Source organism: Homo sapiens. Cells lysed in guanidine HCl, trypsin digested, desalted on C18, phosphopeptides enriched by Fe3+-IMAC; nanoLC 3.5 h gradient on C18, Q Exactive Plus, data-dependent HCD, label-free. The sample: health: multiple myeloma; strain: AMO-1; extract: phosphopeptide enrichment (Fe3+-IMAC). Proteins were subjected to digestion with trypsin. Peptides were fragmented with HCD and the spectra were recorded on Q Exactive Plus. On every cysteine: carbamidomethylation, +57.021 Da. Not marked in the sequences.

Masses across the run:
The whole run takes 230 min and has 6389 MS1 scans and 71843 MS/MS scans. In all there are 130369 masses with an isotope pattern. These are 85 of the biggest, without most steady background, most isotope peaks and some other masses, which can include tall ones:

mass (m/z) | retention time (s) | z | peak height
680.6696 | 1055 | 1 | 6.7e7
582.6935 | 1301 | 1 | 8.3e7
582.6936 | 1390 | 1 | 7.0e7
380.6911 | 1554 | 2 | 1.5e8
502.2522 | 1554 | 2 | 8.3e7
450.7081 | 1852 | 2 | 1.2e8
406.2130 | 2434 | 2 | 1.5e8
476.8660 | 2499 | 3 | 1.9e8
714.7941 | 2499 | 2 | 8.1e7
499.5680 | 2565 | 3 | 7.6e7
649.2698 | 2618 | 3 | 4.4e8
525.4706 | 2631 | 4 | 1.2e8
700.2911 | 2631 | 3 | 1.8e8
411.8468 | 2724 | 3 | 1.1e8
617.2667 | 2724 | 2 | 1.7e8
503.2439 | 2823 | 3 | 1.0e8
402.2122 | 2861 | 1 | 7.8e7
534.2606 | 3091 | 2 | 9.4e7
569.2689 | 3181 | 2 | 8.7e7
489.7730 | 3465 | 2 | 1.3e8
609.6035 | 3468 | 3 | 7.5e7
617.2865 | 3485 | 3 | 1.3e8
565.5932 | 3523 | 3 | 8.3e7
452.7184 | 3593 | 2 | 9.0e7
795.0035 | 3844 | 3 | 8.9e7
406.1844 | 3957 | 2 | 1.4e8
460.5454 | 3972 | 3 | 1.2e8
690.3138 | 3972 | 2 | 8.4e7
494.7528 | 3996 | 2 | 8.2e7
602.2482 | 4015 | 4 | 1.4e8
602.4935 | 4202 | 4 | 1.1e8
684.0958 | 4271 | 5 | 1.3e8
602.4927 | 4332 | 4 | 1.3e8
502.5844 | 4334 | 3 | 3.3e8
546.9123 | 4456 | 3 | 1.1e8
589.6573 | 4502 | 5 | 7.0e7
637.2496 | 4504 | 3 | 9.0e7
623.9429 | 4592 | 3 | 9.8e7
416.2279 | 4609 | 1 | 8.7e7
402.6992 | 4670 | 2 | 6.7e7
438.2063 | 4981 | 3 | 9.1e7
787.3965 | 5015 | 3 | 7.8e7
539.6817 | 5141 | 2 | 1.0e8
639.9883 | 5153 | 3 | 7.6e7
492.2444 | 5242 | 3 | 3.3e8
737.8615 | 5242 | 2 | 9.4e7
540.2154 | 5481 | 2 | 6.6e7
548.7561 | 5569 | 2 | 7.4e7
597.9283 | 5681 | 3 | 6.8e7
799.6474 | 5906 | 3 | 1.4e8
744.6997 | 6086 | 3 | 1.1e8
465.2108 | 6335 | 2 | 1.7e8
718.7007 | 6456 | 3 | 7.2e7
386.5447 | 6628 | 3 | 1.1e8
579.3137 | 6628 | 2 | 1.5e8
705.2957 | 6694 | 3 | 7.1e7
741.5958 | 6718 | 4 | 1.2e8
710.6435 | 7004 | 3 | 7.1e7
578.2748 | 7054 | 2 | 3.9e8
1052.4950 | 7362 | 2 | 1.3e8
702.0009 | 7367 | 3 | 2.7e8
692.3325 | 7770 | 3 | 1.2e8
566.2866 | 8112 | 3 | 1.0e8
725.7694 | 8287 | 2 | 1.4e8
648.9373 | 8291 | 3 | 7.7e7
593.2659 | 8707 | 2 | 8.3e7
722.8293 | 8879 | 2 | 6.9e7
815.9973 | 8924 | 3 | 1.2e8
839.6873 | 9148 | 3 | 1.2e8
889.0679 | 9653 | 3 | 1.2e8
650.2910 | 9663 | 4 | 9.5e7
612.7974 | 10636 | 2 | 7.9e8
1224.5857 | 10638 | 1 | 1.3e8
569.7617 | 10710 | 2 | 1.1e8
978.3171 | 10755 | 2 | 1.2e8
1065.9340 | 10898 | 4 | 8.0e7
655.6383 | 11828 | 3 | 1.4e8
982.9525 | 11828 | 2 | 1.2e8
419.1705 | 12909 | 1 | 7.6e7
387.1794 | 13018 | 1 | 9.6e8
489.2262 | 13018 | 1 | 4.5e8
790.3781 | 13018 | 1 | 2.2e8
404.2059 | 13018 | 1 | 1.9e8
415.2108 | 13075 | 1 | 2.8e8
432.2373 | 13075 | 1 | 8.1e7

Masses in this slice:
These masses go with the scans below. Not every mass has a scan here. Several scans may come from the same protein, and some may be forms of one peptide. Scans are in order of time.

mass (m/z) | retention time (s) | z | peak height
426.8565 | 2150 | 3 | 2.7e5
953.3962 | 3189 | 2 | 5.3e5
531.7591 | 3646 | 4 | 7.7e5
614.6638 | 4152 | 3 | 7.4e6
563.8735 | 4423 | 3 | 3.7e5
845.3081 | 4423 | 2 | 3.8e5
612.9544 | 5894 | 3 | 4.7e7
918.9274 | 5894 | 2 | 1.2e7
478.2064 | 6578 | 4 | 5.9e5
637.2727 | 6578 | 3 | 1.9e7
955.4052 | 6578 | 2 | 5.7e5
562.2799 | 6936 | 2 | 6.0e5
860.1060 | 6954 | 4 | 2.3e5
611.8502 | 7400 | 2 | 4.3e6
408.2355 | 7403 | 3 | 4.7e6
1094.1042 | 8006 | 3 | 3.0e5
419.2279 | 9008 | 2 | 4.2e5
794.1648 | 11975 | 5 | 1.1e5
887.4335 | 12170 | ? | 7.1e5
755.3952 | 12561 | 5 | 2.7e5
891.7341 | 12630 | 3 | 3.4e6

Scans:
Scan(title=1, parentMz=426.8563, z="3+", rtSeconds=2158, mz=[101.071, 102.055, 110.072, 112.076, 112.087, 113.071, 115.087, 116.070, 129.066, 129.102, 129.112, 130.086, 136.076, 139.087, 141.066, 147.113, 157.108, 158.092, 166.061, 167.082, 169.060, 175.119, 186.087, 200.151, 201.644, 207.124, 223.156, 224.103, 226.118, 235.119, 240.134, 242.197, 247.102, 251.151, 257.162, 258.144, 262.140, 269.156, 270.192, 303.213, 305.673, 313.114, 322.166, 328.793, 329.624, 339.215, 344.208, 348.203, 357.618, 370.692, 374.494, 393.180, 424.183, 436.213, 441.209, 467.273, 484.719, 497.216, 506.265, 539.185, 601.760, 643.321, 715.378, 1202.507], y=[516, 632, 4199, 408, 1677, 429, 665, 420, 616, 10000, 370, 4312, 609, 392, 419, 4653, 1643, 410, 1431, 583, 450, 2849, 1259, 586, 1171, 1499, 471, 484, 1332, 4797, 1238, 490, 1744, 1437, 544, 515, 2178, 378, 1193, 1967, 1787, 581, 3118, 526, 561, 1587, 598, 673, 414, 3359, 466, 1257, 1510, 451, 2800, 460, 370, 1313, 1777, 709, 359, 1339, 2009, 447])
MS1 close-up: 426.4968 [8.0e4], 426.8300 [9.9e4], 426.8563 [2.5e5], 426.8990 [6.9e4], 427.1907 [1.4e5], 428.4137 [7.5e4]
Annotated peaks: {"y1+": 147.113, "y2+": 262.140, "y3+": 393.180, "y4+": 506.265, "y5+": 643.321, "y5++": 322.166, "y6++": 370.692, "b2+": 257.162, "b4+": 539.185, "y1-H2O+": 129.102, "y1-NH3+": 130.086, "b2-NH3+": 240.134, "b4-H3PO4+": 441.209, "int(PHL)": 348.203, "int(HLMD)": 497.216, "Imm-Q": 101.071, "Imm-H": 110.072}
First choice: KQS[+79.9663]DPHLMDK
Match confidence: 99%
Alternatives: n/a
Protein: Electroneutral sodium bicarbonate exchanger 1 (SLC4A8, Q2Y0W8)

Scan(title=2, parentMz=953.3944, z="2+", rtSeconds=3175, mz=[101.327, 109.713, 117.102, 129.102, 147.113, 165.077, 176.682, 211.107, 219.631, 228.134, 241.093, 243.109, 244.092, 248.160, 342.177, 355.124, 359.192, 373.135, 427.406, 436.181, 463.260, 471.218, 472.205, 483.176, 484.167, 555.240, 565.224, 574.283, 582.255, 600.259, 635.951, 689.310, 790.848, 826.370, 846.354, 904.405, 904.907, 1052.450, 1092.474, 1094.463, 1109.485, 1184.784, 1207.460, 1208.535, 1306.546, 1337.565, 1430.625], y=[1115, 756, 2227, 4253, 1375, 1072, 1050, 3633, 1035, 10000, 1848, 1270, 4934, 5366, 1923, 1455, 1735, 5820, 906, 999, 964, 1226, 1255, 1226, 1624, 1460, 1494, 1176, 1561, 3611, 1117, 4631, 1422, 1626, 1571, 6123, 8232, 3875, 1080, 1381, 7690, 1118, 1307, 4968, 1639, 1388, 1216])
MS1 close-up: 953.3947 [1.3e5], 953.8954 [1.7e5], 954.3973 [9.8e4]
Annotated peaks: {"y1+": 147.113, "y2+": 248.160, "y10+": 1207.460, "b2+": 228.134, "b3+": 342.177, "b4+": 471.218, "b5+": 600.259, "y1-H2O+": 129.102, "y3-H2O+": 359.192, "y5-H3PO4+": 574.283, "y6-H3PO4+": 689.310, "y7-H3PO4+": 826.370, "y10-H3PO4+": 1109.485, "y10-H3PO4++": 555.240, "y14-H3PO4++": 790.848, "b2-NH3+": 211.107, "b5-H2O+": 582.255, "precursor-H3PO4++": 904.405, "int(QN)": 243.109, "int(NE)": 244.092, "int(NEE-H2O)": 355.124, "int(NEE)": 373.135, "int(NEEV)": 472.205, "precursor-H3PO4++ isotope": 904.907}
First choice: VQNEEVGPEHDS[+79.9663]QETK
Match confidence: 98%
Alternatives: n/a
Protein: CapZ-interacting protein (RCSD1, Q6JBY9)

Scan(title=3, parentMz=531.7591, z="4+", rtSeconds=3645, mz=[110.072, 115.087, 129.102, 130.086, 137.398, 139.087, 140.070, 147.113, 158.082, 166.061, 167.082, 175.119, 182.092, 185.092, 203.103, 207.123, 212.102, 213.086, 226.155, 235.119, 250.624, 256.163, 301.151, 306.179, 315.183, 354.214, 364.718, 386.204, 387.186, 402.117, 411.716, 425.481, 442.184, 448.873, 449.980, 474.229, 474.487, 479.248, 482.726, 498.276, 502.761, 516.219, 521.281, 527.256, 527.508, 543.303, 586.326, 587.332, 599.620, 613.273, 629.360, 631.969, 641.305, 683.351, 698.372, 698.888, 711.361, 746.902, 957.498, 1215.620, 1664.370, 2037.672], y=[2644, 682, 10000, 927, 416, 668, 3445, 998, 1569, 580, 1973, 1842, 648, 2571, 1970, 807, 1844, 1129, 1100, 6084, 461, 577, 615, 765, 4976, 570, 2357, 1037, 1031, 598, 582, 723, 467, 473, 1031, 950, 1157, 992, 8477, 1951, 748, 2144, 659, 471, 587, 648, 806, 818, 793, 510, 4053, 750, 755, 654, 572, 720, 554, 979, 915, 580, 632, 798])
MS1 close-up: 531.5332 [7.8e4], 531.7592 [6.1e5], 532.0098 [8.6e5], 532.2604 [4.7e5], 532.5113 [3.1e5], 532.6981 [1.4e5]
Annotated peaks: {"y1+": 147.113, "y5+": 629.360, "y5++": 315.183, "y6++": 364.718, "y9+": 957.498, "y9++": 479.248, "y10++": 543.303, "y14++": 698.372, "y15++": 746.902, "y15+++": 498.276, "y17+++": 599.620, "y18+++": 631.969, "y1-H2O+": 129.102, "y1-NH3+": 130.086, "y3-H2O+": 386.204, "y3-NH3+": 387.186, "y5-H2O++": 306.179, "b2-H2O+": 213.086, "a2+": 203.103, "precursor-H2O++++": 527.256, "precursor-NH3++++": 527.508, "int(PGG)": 212.102, "int(PKQ)": 354.214, "int(PHS[+79.9663])": 402.117, "Imm-H": 110.072}
First choice: ETPHS[+79.9663]PPGGVKGGDVPKQEK
Match confidence: 55%
Alternatives: ET[+79.9663]PHSPPGGVKGGDVPKQEK (prob. 30%)
These differ only in where the modification sits.
Protein: CapZ-interacting protein (RCSD1, Q6JBY9)

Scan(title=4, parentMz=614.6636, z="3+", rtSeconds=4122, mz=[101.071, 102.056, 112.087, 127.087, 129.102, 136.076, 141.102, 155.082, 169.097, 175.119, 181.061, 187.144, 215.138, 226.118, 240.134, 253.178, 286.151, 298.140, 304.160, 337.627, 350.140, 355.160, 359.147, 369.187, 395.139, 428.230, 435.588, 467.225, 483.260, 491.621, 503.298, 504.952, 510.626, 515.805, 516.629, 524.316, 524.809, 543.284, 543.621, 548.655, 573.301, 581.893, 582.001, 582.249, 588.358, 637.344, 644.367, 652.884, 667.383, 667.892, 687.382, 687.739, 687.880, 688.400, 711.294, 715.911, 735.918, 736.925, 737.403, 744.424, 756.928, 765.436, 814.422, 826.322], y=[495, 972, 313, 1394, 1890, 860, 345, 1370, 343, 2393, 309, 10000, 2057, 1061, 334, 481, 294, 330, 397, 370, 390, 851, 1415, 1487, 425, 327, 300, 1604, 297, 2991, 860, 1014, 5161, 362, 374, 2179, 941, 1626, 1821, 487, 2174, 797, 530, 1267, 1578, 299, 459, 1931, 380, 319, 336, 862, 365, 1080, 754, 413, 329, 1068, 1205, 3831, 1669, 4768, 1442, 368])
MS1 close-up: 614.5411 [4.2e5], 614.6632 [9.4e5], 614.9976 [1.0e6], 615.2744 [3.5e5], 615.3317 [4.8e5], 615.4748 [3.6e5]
Annotated peaks: {"y1+": 175.119, "y9++": 573.301, "y10++": 637.344, "y14++": 814.422, "y14+++": 543.284, "b2+": 215.138, "y4-H3PO4+": 428.230, "y9-H3PO4++": 524.316, "y10-H3PO4++": 588.358, "y11-H3PO4++": 652.884, "y12-H3PO4++": 688.400, "y13-H3PO4++": 736.925, "y14-H3PO4++": 765.436, "a2+": 187.144, "precursor-H3PO4+++": 582.001, "int(GP-CO)": 127.087, "int(PA-CO)": 141.102, "int(GP)": 155.082, "int(PA)": 169.097, "int(GPA)": 226.118, "int(PAE)": 298.140, "int(GPAE)": 355.160, "Imm-E": 102.056, "Imm-R-NH3": 112.087, "y14+++ isotope": 543.621}
First choice: TLGPAEKPPLRRS[+79.9663]PSR
Match confidence: 60%
Alternatives: TLGPAEKPPLRRSPS[+79.9663]R (prob. 35%)
These differ only in where the modification sits.
Protein: CapZ-interacting protein (RCSD1, Q6JBY9)

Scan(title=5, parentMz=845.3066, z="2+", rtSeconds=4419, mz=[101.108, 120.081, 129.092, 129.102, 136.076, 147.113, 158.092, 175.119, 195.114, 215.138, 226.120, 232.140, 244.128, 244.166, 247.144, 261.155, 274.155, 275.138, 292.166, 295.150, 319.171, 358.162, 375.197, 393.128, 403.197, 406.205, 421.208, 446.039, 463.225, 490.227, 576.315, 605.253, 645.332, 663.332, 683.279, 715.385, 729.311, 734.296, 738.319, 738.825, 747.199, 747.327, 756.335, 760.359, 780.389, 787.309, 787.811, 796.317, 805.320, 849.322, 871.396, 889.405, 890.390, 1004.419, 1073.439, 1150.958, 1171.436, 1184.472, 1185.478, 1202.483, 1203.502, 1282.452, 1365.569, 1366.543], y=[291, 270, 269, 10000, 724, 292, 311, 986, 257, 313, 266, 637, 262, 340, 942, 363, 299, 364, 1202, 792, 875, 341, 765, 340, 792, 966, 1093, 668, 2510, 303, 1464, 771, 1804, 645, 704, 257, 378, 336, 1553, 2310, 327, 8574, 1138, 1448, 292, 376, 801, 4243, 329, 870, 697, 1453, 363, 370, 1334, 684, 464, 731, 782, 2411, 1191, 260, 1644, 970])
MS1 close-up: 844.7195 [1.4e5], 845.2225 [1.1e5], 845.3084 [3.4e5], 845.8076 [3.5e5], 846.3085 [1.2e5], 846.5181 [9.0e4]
Annotated peaks: {"y1+": 175.119, "y2+": 232.140, "y3+": 319.171, "y4+": 406.205, "y5+": 463.225, "y6+": 576.315, "b2+": 292.166, "b3+": 421.208, "y1-NH3+": 158.092, "y7-H3PO4+": 645.332, "y8-H3PO4+": 760.359, "y9-H3PO4+": 889.405, "y10-H3PO4+": 1004.419, "y11-H3PO4+": 1171.436, "b2-H2O+": 274.155, "b2-NH3+": 275.138, "b3-H2O+": 403.197, "b4-H3PO4+": 490.227, "b5-H3PO4+": 605.253, "b6-H3PO4+": 734.296, "b7-H3PO4+": 849.322, "a1+": 101.108, "precursor-H3PO4++": 796.317, "Imm-Y": 136.076}
First choice: KYES[+79.9663]DEDS[+79.9663]LGSSGR
Match confidence: 99%
Alternatives: n/a
Protein: Eukaryotic elongation factor 2 kinase (EEF2K, O00418)

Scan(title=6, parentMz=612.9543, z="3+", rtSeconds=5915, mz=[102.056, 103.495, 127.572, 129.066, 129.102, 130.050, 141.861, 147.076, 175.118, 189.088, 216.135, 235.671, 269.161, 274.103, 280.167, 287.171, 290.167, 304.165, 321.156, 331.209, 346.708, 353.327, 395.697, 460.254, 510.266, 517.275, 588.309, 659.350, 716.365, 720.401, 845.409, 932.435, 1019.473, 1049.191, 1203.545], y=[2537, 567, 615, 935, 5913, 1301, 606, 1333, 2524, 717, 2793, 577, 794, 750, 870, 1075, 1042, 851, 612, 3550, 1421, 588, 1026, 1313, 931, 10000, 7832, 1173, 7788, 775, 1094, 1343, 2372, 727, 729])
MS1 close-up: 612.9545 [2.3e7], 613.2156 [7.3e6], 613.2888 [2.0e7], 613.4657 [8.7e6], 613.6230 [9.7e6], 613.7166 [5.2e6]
Annotated peaks: {"y1+": 175.118, "y3+": 331.209, "y4+": 460.254, "y5+": 517.275, "y6+": 588.309, "y7+": 659.350, "y8+": 716.365, "y9+": 845.409, "y10+": 932.435, "y11+": 1019.473, "b2+": 216.135, "b3+": 287.171, "b3-H2O+": 269.161, "b6-H3PO4+": 510.266, "b7-H3PO4++": 304.165, "b8-H3PO4+": 720.401, "int(GA)": 129.066, "int(SEG)": 274.103, "Imm-E": 102.056}
First choice: SKAPGS[+79.9663]PLSSEGAAGEGVR
Match confidence: 99%
Alternatives: n/a
Protein: CapZ-interacting protein (RCSD1, Q6JBY9)

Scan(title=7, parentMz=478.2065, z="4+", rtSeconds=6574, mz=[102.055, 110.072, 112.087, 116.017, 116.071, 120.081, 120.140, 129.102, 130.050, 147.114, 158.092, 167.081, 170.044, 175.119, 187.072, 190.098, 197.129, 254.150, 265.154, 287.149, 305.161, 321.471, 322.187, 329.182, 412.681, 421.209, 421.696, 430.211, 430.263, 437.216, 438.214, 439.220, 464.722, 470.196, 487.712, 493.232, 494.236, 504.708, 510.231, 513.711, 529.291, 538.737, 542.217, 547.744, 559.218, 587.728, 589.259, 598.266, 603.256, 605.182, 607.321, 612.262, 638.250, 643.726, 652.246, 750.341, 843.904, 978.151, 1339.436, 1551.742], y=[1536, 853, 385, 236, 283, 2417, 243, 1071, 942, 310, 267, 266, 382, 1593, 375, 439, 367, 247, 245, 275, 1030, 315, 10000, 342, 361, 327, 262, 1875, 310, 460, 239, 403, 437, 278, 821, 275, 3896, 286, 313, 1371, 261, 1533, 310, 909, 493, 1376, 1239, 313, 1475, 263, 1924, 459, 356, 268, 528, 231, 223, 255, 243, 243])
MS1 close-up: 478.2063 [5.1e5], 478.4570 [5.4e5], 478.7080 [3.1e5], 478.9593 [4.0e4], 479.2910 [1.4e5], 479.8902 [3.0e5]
Annotated peaks: {"y1+": 175.119, "y2+": 322.187, "y3+": 437.216, "y4+": 494.236, "y5+": 607.321, "b8++": 559.218, "b9++": 587.728, "b10++": 652.246, "y1-NH3+": 158.092, "y2-NH3+": 305.161, "b2-NH3+": 287.149, "b4-H3PO4++": 265.154, "b5-H3PO4++": 329.182, "b6-H2O++": 412.681, "b7-H3PO4++": 430.211, "b7-H2O++": 470.196, "b8-H3PO4++": 510.231, "b9-H3PO4++": 538.737, "b10-H3PO4++": 603.256, "int(GE)": 187.072, "Imm-E": 102.055, "Imm-R-NH3": 112.087, "Imm-F": 120.081}
First choice: FRRS[+79.9663]QSDCGELGDFR
Match confidence: 95%
Alternatives: n/a
Protein: CapZ-interacting protein (RCSD1, Q6JBY9)

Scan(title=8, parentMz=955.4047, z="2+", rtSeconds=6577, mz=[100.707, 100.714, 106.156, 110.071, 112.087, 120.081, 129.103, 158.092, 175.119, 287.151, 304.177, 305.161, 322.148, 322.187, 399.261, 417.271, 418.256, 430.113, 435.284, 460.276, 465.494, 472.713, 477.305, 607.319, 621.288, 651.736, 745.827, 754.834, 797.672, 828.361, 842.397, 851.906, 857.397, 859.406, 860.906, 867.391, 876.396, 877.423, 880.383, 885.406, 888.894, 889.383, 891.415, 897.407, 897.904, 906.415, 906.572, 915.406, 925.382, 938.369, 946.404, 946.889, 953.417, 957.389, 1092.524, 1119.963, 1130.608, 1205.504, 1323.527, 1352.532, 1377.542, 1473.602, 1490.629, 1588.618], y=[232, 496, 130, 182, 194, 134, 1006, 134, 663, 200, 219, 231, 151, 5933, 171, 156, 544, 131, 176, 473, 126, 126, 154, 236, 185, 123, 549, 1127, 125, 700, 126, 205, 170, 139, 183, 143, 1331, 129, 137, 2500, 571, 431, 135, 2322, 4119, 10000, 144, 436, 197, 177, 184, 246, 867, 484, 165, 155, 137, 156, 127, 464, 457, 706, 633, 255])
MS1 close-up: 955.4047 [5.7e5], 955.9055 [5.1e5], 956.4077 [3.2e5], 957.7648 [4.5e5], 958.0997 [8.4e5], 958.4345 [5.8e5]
Annotated peaks: {"y1+": 175.119, "y2+": 322.187, "y5+": 607.319, "y8+": 953.417, "b2+": 304.177, "b3+": 460.276, "b7+": 957.389, "b12+": 1473.602, "b13+": 1588.618, "y1-NH3+": 158.092, "y2-NH3+": 305.161, "y12-H3PO4+": 1352.532, "y13-H3PO4++": 754.834, "b2-NH3+": 287.151, "b7-H3PO4+": 859.406, "b10-H3PO4+": 1205.504, "b13-H3PO4+": 1490.629, "b13-H3PO4++": 745.827, "precursor-H3PO4++": 906.415, "precursor-H2O++": 946.404, "precursor-NH3++": 946.889, "Imm-R-NH3": 112.087, "Imm-F": 120.081}
First choice: FRRS[+79.9663]QSDCGELGDFR
Match confidence: 50%
Alternatives: FRRSQS[+79.9663]DCGELGDFR (prob. 50%)
These differ only in where the modification sits.
Protein: CapZ-interacting protein (RCSD1, Q6JBY9)

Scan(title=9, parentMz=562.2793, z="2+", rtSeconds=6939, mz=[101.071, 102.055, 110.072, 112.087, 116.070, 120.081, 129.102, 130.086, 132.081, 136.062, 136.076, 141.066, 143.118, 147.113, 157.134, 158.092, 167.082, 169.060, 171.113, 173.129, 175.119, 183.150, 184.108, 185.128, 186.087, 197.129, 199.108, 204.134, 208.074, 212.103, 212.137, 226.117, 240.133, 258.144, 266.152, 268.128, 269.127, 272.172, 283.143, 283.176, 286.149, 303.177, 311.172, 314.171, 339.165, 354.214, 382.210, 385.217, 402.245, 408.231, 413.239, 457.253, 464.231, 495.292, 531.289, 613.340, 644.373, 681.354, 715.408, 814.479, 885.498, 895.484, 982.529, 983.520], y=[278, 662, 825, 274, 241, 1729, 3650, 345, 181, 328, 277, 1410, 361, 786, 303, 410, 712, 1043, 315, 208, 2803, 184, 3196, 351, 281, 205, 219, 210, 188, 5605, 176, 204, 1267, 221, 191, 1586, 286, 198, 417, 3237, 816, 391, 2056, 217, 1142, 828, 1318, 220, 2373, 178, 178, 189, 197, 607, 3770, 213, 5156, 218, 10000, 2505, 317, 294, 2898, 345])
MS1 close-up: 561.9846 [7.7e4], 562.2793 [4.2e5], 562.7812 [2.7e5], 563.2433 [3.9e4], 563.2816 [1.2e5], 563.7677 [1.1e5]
Annotated peaks: {"y1+": 175.119, "y2+": 303.177, "y3+": 402.245, "y4+": 531.289, "y5+": 644.373, "y6+": 715.408, "y7+": 814.479, "y1-NH3+": 158.092, "y2-NH3+": 286.149, "y3-NH3+": 385.217, "b2-H3PO4+": 141.066, "b3-H3PO4+": 212.103, "b4-H3PO4+": 311.172, "b5-H3PO4+": 382.210, "b6-H3PO4+": 495.292, "int(AV-CO)": 143.118, "int(AL-CO)": 157.134, "int(AV)": 171.113, "int(AL)": 185.128, "int(ALE)": 314.171, "int(VALE)": 413.239, "Imm-Q": 101.071, "Imm-E": 102.055, "Imm-R-NH3": 112.087}
First choice: AS[+79.9663]AVALEVQR
Match confidence: 99%
Alternatives: n/a
Protein: Eukaryotic elongation factor 2 kinase (EEF2K, O00418)

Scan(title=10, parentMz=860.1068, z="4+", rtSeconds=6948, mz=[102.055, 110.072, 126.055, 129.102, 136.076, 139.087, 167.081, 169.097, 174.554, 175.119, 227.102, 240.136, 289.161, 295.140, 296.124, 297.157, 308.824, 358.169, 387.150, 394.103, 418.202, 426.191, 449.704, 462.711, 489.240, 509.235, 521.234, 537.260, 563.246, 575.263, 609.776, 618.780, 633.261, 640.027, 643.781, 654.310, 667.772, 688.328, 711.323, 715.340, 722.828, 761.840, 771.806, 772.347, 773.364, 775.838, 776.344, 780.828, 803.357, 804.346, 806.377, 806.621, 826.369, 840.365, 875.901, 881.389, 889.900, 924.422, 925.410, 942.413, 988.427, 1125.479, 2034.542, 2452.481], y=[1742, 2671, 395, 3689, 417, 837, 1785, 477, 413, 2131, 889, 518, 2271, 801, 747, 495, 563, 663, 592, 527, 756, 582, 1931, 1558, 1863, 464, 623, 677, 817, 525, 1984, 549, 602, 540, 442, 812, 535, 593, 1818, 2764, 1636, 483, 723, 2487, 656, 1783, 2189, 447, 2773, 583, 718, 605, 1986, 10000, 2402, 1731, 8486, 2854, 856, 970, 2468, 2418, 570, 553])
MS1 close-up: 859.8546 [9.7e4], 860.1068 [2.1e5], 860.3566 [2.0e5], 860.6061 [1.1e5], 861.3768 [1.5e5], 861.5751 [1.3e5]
Annotated peaks: {"y1+": 175.119, "y2+": 289.161, "y3+": 418.202, "y4+": 489.240, "y6+": 715.340, "y6++": 358.169, "y7+": 772.347, "y11++": 633.261, "b6+": 688.328, "b7+": 803.357, "b9+": 988.427, "b10+": 1125.479, "b10++": 563.246, "b13++": 711.323, "b14++": 775.838, "b15++": 840.365, "b16++": 889.900, "y9-H3PO4+": 942.413, "y12-H3PO4++": 667.772, "y14-H3PO4++": 780.828, "b16-NH3++": 881.389, "int(PA)": 169.097, "int(PE)": 227.102, "int(PAQ)": 297.157, "int(QEE)": 387.150, "int(PES[+79.9663])": 394.103, "int(PAQEEV)": 654.310, "Imm-E": 102.055, "Imm-H": 110.072, "b14++ isotope": 776.344}
First choice: RSSEEVDGQHPAQEEVPES[+79.9663]PQTS[+79.9663]GPEAENR selected as M+1
Match confidence: 65%
Alternatives: RSSEEVDGQHPAQEEVPES[+79.9663]PQT[+79.9663]SGPEAENR selected as M+1 (prob. 35%)
These differ only in where the modification sits.
Protein: CapZ-interacting protein (RCSD1, Q6JBY9)

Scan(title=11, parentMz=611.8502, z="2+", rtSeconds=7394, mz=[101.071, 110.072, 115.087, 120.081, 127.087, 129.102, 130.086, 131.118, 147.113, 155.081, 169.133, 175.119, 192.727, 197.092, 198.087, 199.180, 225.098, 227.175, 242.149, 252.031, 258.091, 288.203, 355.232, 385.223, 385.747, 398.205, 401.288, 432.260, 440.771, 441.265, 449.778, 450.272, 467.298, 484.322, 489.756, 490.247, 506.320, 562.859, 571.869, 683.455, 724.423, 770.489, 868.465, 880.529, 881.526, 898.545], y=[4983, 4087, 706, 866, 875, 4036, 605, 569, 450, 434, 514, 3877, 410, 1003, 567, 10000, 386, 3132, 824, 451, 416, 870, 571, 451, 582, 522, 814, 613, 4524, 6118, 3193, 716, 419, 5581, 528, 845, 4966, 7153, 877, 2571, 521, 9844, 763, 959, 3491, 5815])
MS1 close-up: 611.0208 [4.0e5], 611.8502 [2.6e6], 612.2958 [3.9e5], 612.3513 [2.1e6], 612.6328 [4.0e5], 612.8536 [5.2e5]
Annotated peaks: {"y1+": 175.119, "y2+": 288.203, "y3+": 401.288, "y7+": 868.465, "b2+": 227.175, "b3+": 355.232, "y4-H3PO4+": 484.322, "y6-H3PO4+": 683.455, "y7-H3PO4+": 770.489, "y7-H3PO4++": 385.747, "y8-H3PO4+": 898.545, "y8-H3PO4++": 449.778, "y8-H2O++": 489.756, "y8-NH3++": 490.247, "y9-H3PO4++": 506.320, "a2+": 199.180, "precursor-H3PO4++": 562.859, "int(LQ)": 242.149, "Imm-Q": 101.071}
First choice: LLQSAKT[+79.9663]ILR
Match confidence: 98%
Alternatives: n/a
Protein: Eukaryotic elongation factor 2 kinase (EEF2K, O00418)

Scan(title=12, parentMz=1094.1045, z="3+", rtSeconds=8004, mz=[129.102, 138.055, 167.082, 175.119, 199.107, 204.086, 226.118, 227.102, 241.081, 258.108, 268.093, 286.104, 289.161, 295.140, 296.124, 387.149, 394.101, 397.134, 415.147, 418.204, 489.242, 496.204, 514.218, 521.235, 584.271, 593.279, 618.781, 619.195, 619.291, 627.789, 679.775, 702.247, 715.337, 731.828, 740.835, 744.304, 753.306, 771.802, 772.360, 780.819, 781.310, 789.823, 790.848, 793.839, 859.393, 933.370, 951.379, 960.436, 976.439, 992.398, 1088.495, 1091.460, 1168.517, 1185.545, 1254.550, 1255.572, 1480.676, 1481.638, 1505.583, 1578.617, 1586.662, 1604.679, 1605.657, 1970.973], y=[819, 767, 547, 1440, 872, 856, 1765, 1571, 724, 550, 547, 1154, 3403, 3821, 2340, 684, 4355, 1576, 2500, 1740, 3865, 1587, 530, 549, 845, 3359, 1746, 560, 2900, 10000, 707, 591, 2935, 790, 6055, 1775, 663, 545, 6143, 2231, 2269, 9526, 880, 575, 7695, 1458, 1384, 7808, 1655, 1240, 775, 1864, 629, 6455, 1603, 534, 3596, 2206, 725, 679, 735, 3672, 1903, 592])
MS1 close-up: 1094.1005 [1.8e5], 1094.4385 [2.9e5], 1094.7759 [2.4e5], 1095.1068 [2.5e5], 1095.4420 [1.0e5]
Annotated peaks: {"y1+": 175.119, "y2+": 289.161, "y3+": 418.204, "y4+": 489.242, "y6+": 715.337, "y7+": 772.360, "y8+": 859.393, "y9+": 960.436, "y10+": 1088.495, "y11+": 1185.545, "y11++": 593.279, "y14++": 789.823, "y11-NH3+": 1168.517, "y11-H2O++": 584.271, "y12-H3PO4++": 627.789, "y14-H3PO4+": 1480.676, "y14-H3PO4++": 740.835, "y14-H2O++": 780.819, "y14-NH3++": 781.310, "b3-H3PO4+": 286.104, "b4-H3PO4+": 415.147, "b5-H3PO4+": 514.218, "b9-H3PO4+": 951.379, "b14-H3PO4++": 753.306, "b15-H3PO4+": 1604.679, "int(PE-CO)": 199.107, "int(PQ)": 226.118, "int(PE)": 227.102, "int(QE)": 258.108, "int(QEE)": 387.149, "int(PES[+79.9663])": 394.101}
First choice: S[+79.9663]SEEVDGQHPAQEEVPES[+79.9663]PQTSGPEAENR
Match confidence: 65%
Alternatives: SS[+79.9663]EEVDGQHPAQEEVPES[+79.9663]PQTSGPEAENR (prob. 35%)
These differ only in where the modification sits.
Protein: CapZ-interacting protein (RCSD1, Q6JBY9)

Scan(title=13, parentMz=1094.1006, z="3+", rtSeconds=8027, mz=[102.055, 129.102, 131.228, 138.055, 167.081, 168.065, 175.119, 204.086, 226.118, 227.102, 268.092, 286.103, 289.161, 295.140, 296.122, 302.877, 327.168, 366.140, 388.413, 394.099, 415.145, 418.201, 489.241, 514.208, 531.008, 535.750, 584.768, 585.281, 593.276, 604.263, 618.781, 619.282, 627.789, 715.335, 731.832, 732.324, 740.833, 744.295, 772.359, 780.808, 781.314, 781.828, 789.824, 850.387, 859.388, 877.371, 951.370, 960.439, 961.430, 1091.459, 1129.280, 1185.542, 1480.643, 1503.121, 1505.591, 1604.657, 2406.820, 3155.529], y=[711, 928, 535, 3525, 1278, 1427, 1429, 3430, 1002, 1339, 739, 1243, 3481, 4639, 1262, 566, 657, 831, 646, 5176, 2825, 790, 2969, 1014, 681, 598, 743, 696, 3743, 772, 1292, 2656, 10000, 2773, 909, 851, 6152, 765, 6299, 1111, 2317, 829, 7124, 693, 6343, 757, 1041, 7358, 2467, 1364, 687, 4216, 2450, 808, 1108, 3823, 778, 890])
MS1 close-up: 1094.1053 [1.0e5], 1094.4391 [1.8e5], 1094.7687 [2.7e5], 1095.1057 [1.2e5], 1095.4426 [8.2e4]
Annotated peaks: {"y1+": 175.119, "y2+": 289.161, "y3+": 418.201, "y4+": 489.241, "y6+": 715.335, "y7+": 772.359, "y8+": 859.388, "y9+": 960.439, "y11+": 1185.542, "y11++": 593.276, "y14++": 789.824, "y10-H2O++": 535.750, "y11-NH3++": 584.768, "y12-H3PO4++": 627.789, "y14-H3PO4++": 740.833, "y14-NH3++": 781.314, "b3-H3PO4+": 286.103, "b4-H3PO4+": 415.145, "b5-H3PO4+": 514.208, "b9-H3PO4+": 951.370, "int(PQ)": 226.118, "int(PE)": 227.102, "int(PQT)": 327.168, "int(PES[+79.9663])": 394.099, "Imm-E": 102.055}
First choice: S[+79.9663]SEEVDGQHPAQEEVPES[+79.9663]PQTSGPEAENR
Match confidence: 65%
Alternatives: SS[+79.9663]EEVDGQHPAQEEVPES[+79.9663]PQTSGPEAENR (prob. 30%)
These differ only in where the modification sits.
Protein: CapZ-interacting protein (RCSD1, Q6JBY9)

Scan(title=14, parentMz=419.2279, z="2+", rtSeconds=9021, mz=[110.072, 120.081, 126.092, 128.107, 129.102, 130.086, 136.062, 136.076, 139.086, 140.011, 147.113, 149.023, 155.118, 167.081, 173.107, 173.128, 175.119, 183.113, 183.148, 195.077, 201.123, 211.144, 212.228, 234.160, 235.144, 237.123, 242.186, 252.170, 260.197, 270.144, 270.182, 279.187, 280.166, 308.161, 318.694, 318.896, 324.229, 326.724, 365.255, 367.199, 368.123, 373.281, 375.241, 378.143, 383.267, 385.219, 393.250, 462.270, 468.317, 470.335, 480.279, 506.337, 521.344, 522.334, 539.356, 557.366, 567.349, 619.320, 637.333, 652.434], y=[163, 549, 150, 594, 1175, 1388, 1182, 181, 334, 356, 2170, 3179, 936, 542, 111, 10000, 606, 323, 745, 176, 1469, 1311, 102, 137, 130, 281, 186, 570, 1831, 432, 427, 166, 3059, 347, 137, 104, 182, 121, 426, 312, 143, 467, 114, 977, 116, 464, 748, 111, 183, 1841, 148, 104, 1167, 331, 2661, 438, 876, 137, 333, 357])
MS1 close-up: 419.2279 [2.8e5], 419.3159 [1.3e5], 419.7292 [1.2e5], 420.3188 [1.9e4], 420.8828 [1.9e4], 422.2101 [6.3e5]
Annotated peaks: {"y1+": 147.113, "y2+": 260.197, "y3+": 373.281, "y4+": 470.335, "y5+": 637.333, "b2+": 201.123, "b3+": 368.123, "y1-H2O+": 129.102, "y1-NH3+": 130.086, "y2-H2O+": 242.186, "y5-H3PO4+": 539.356, "y5-H2O+": 619.320, "y5-H3PO4++": 270.182, "y6-H3PO4+": 652.434, "y6-H3PO4++": 326.724, "b2-H2O+": 183.113, "b3-H3PO4+": 270.144, "b4-H3PO4+": 367.199, "b5-H3PO4+": 480.279, "a2+": 173.128, "int(PL-CO)": 183.148, "int(PL)": 211.144, "int(PLI)": 324.229, "int(LS[+79.9663]P)": 378.143}
First choice: SLS[+79.9663]PLIK
Match confidence: 99%
Alternatives: n/a
Protein: HAUS augmin-like complex subunit 6 (HAUS6, Q7Z4H7)

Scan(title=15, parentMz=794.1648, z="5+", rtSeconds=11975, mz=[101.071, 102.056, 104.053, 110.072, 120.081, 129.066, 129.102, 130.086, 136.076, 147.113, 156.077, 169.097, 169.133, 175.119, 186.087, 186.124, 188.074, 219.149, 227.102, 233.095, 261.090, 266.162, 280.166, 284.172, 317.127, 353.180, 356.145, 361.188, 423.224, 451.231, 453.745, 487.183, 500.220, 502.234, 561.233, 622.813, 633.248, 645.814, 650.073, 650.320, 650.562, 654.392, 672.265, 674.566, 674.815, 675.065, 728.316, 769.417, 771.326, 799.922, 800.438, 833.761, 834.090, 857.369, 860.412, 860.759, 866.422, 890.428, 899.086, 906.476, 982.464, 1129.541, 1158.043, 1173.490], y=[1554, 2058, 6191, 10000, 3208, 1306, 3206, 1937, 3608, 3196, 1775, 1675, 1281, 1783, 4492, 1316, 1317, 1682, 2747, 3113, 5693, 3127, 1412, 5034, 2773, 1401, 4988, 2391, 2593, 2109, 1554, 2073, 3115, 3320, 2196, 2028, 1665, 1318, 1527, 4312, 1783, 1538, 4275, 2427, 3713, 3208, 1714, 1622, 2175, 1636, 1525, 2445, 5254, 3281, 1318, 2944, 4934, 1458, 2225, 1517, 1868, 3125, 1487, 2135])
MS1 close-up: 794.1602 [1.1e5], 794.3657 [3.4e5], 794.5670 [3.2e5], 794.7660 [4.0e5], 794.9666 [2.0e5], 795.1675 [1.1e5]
Annotated peaks: {"y1+": 147.113, "y2+": 284.172, "y6+": 654.392, "y7+": 769.417, "y8+": 906.476, "y8++": 453.745, "y14++": 799.922, "y23+++": 899.086, "b2+": 261.090, "b5+": 502.234, "b7+": 728.316, "b8+": 857.369, "b11+": 1173.490, "y1-H2O+": 129.102, "y1-NH3+": 130.086, "y2-H2O+": 266.162, "y11-H2O++": 650.320, "a2+": 233.095, "int(MGQ)": 317.127, "int(PEE)": 356.145, "int(PPLD)": 423.224, "int(PEEM)": 487.183, "int(PEEMGQ)": 672.265, "Imm-Q": 101.071, "Imm-E": 102.056, "Imm-M": 104.053, "Imm-H": 110.072, "Imm-F": 120.081, "Imm-Y": 136.076}
First choice: MELGAPEEMGQVPPLDS[+79.9663]RPSS[+79.9663]PALYFTHDASLVHK
Match confidence: 40%
Alternatives: MELGAPEEMGQVPPLDSRPS[+79.9663]S[+79.9663]PALYFTHDASLVHK (prob. 25%); MELGAPEEMGQVPPLDS[+79.9663]RPS[+79.9663]SPALYFTHDASLVHK (prob. 10%)
These differ only in where the modification sits.
Protein: TSC22 domain family protein 4 (TSC22D4, Q9Y3Q8), if the peptide is right

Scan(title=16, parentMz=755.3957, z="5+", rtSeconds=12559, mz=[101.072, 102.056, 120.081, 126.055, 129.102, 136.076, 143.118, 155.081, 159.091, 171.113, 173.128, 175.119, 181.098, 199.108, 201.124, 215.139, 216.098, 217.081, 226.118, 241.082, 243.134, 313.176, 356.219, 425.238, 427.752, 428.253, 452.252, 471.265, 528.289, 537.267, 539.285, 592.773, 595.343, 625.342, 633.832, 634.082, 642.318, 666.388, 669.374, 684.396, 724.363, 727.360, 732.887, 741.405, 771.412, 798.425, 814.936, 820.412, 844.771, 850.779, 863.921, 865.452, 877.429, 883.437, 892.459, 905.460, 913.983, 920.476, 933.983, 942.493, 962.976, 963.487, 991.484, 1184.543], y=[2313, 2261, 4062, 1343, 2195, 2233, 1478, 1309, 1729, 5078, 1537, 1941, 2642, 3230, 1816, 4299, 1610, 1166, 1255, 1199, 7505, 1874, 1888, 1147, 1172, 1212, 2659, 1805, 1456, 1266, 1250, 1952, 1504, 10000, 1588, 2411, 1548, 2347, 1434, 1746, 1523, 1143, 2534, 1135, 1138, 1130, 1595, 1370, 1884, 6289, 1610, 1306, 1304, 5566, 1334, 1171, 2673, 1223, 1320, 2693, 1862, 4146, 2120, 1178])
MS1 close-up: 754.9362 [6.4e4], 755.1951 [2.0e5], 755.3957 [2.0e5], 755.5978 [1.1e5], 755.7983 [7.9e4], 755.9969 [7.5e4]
Annotated peaks: {"y1+": 175.119, "y4+": 471.265, "y5+": 528.289, "y6+": 625.342, "y6++": 313.176, "y11+": 1184.543, "y11++": 592.773, "y13++": 727.360, "y14++": 820.412, "y15++": 863.921, "y17++": 962.976, "y17+++": 642.318, "y18++": 991.484, "y25+++": 883.437, "b2+": 243.134, "b3+": 356.219, "b7+": 684.396, "y9-H3PO4+": 892.459, "y14-H3PO4++": 771.412, "y15-H3PO4++": 814.936, "y16-H3PO4++": 865.452, "y17-H3PO4++": 913.983, "y18-H3PO4++": 942.493, "b7-H2O+": 666.388, "a2+": 215.139, "int(LG-CO)": 143.118, "int(GP)": 155.081, "int(LG)": 171.113, "int(SL-CO)": 173.128, "int(PT-H2O)": 181.098, "int(PT)": 199.108, "int(SL)": 201.124, "int(SQ)": 216.098, "int(PQ)": 226.118, "int(PPSGL)": 452.252, "int(PTPPSG)": 537.267, "int(PPSGLS)": 539.285, "int(PTSWLR)": 741.405, "Imm-Q": 101.072, "Imm-E": 102.056, "Imm-W": 159.091}
First choice: LELASLGLGAPTPPSGLSQGPTSWLRPPPTS[+79.9663]PGPQAR selected as M+2
Match confidence: 75%
Alternatives: LELASLGLGAPTPPSGLSQGPTSWLRPPPT[+79.9663]SPGPQAR selected as M+2 (prob. 15%)
These differ only in where the modification sits.
Protein: TSC22 domain family protein 4 (TSC22D4, Q9Y3Q8)

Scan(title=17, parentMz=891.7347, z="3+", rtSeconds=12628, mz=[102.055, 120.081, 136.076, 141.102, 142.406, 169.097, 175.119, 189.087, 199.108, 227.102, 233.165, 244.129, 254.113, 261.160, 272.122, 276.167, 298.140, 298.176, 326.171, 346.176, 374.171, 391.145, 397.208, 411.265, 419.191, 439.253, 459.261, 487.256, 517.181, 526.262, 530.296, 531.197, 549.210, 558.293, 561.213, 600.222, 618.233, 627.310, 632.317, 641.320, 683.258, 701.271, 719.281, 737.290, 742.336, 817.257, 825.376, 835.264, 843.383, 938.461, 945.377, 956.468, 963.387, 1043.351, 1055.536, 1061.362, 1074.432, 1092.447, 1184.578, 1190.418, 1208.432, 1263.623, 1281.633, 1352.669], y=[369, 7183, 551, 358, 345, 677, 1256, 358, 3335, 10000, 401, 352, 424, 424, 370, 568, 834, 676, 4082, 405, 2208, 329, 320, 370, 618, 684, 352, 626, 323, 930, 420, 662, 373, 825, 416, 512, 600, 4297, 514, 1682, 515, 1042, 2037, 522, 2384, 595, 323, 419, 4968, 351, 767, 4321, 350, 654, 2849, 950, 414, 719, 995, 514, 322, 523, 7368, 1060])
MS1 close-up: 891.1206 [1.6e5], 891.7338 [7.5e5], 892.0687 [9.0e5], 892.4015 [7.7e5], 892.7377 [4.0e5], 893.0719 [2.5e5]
Annotated peaks: {"y1+": 175.119, "y2+": 276.167, "y4+": 526.262, "y5+": 627.310, "y6+": 742.336, "y7+": 843.383, "y8+": 956.468, "y9+": 1055.536, "y10+": 1184.578, "y11+": 1281.633, "y11++": 641.320, "y12+": 1352.669, "b2+": 189.087, "b7+": 835.264, "b9+": 1061.362, "b10+": 1208.432, "y7-H2O+": 825.376, "y8-H2O+": 938.461, "y11-H2O+": 1263.623, "y11-H2O++": 632.317, "b3-H2O+": 272.122, "b4-H2O+": 419.191, "b7-H3PO4+": 737.290, "b7-H2O+": 817.257, "b9-H3PO4+": 963.387, "b9-H2O+": 1043.351, "b10-H2O+": 1190.418, "int(AP-CO)": 141.102, "int(AP)": 169.097, "int(PE-CO)": 199.108, "int(PE)": 227.102, "int(FL-CO)": 233.165, "int(FL)": 261.160, "int(APE)": 298.140, "int(PEV)": 326.171, "int(PEF)": 374.171, "int(APEV)": 397.208, "int(PEVL)": 439.253, "int(PEFL)": 487.256, "int(PEFLA)": 558.293, "Imm-E": 102.055, "Imm-F": 120.081, "Imm-Y": 136.076}
First choice: TSTFCGT[+79.9663]PEFLAPEVLTDTSYTR
Match confidence: 45%
Alternatives: TST[+79.9663]FCGTPEFLAPEVLTDTSYTR (prob. 40%); TS[+79.9663]TFCGTPEFLAPEVLTDTSYTR (prob. 10%)
These differ only in where the modification sits.
Protein: Serine/threonine-protein kinase N1 (PKN1, Q16512)

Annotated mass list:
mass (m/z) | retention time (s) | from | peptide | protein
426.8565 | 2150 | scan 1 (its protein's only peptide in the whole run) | KQS[+79.9663]DPHLMDK | SLC4A8 (rests on one peptide)
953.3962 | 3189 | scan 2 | VQNEEVGPEHDS[+79.9663]QETK | RCSD1
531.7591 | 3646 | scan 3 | ETPHS[+79.9663]PPGGVKGGDVPKQEK (site uncertain) | RCSD1
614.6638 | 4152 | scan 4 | TLGPAEKPPLRRS[+79.9663]PSR (site uncertain) | RCSD1
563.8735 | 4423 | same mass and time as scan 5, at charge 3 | KYES[+79.9663]DEDS[+79.9663]LGSSGR | EEF2K
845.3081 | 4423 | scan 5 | KYES[+79.9663]DEDS[+79.9663]LGSSGR | EEF2K
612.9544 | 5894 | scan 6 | SKAPGS[+79.9663]PLSSEGAAGEGVR | RCSD1
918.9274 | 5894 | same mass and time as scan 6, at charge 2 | SKAPGS[+79.9663]PLSSEGAAGEGVR | RCSD1
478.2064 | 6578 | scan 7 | FRRS[+79.9663]QSDCGELGDFR | RCSD1
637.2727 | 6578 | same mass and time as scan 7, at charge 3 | FRRS[+79.9663]QSDCGELGDFR | RCSD1
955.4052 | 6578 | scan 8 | FRRS[+79.9663]QSDCGELGDFR (site uncertain) | RCSD1
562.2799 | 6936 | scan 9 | AS[+79.9663]AVALEVQR | EEF2K
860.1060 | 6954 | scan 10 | RSSEEVDGQHPAQEEVPES[+79.9663]PQTS[+79.9663]GPEAENR selected as M+1 (site uncertain) | RCSD1
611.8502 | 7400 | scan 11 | LLQSAKT[+79.9663]ILR | EEF2K
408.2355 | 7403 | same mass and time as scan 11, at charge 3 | LLQSAKT[+79.9663]ILR | EEF2K
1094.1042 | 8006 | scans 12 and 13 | S[+79.9663]SEEVDGQHPAQEEVPES[+79.9663]PQTSGPEAENR (site uncertain) | RCSD1
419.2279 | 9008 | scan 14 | SLS[+79.9663]PLIK | HAUS6
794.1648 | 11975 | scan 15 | MELGAPEEMGQVPPLDS[+79.9663]RPSS[+79.9663]PALYFTHDASLVHK (only a guess) | TSC22D4, if the peptide is right
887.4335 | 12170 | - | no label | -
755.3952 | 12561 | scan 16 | LELASLGLGAPTPPSGLSQGPTSWLRPPPTS[+79.9663]PGPQAR selected as M+2 (site uncertain) | TSC22D4
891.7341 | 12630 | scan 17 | TSTFCGT[+79.9663]PEFLAPEVLTDTSYTR (site uncertain) | PKN1

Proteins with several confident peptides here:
- Scans 2, 3, 4, 6, 7, 8, 10, 12 and 13: 7 peptides of CapZ-interacting protein (RCSD1, Q6JBY9). These scans cover residues 174-188, 211-245, 266-295, 322-337 and 347-366 of its 416 residues.
- Scans 5, 9 and 11: 3 peptides of Eukaryotic elongation factor 2 kinase (EEF2K, O00418). These scans cover residues 342-351, 467-480 and 499-508 of its 725 residues.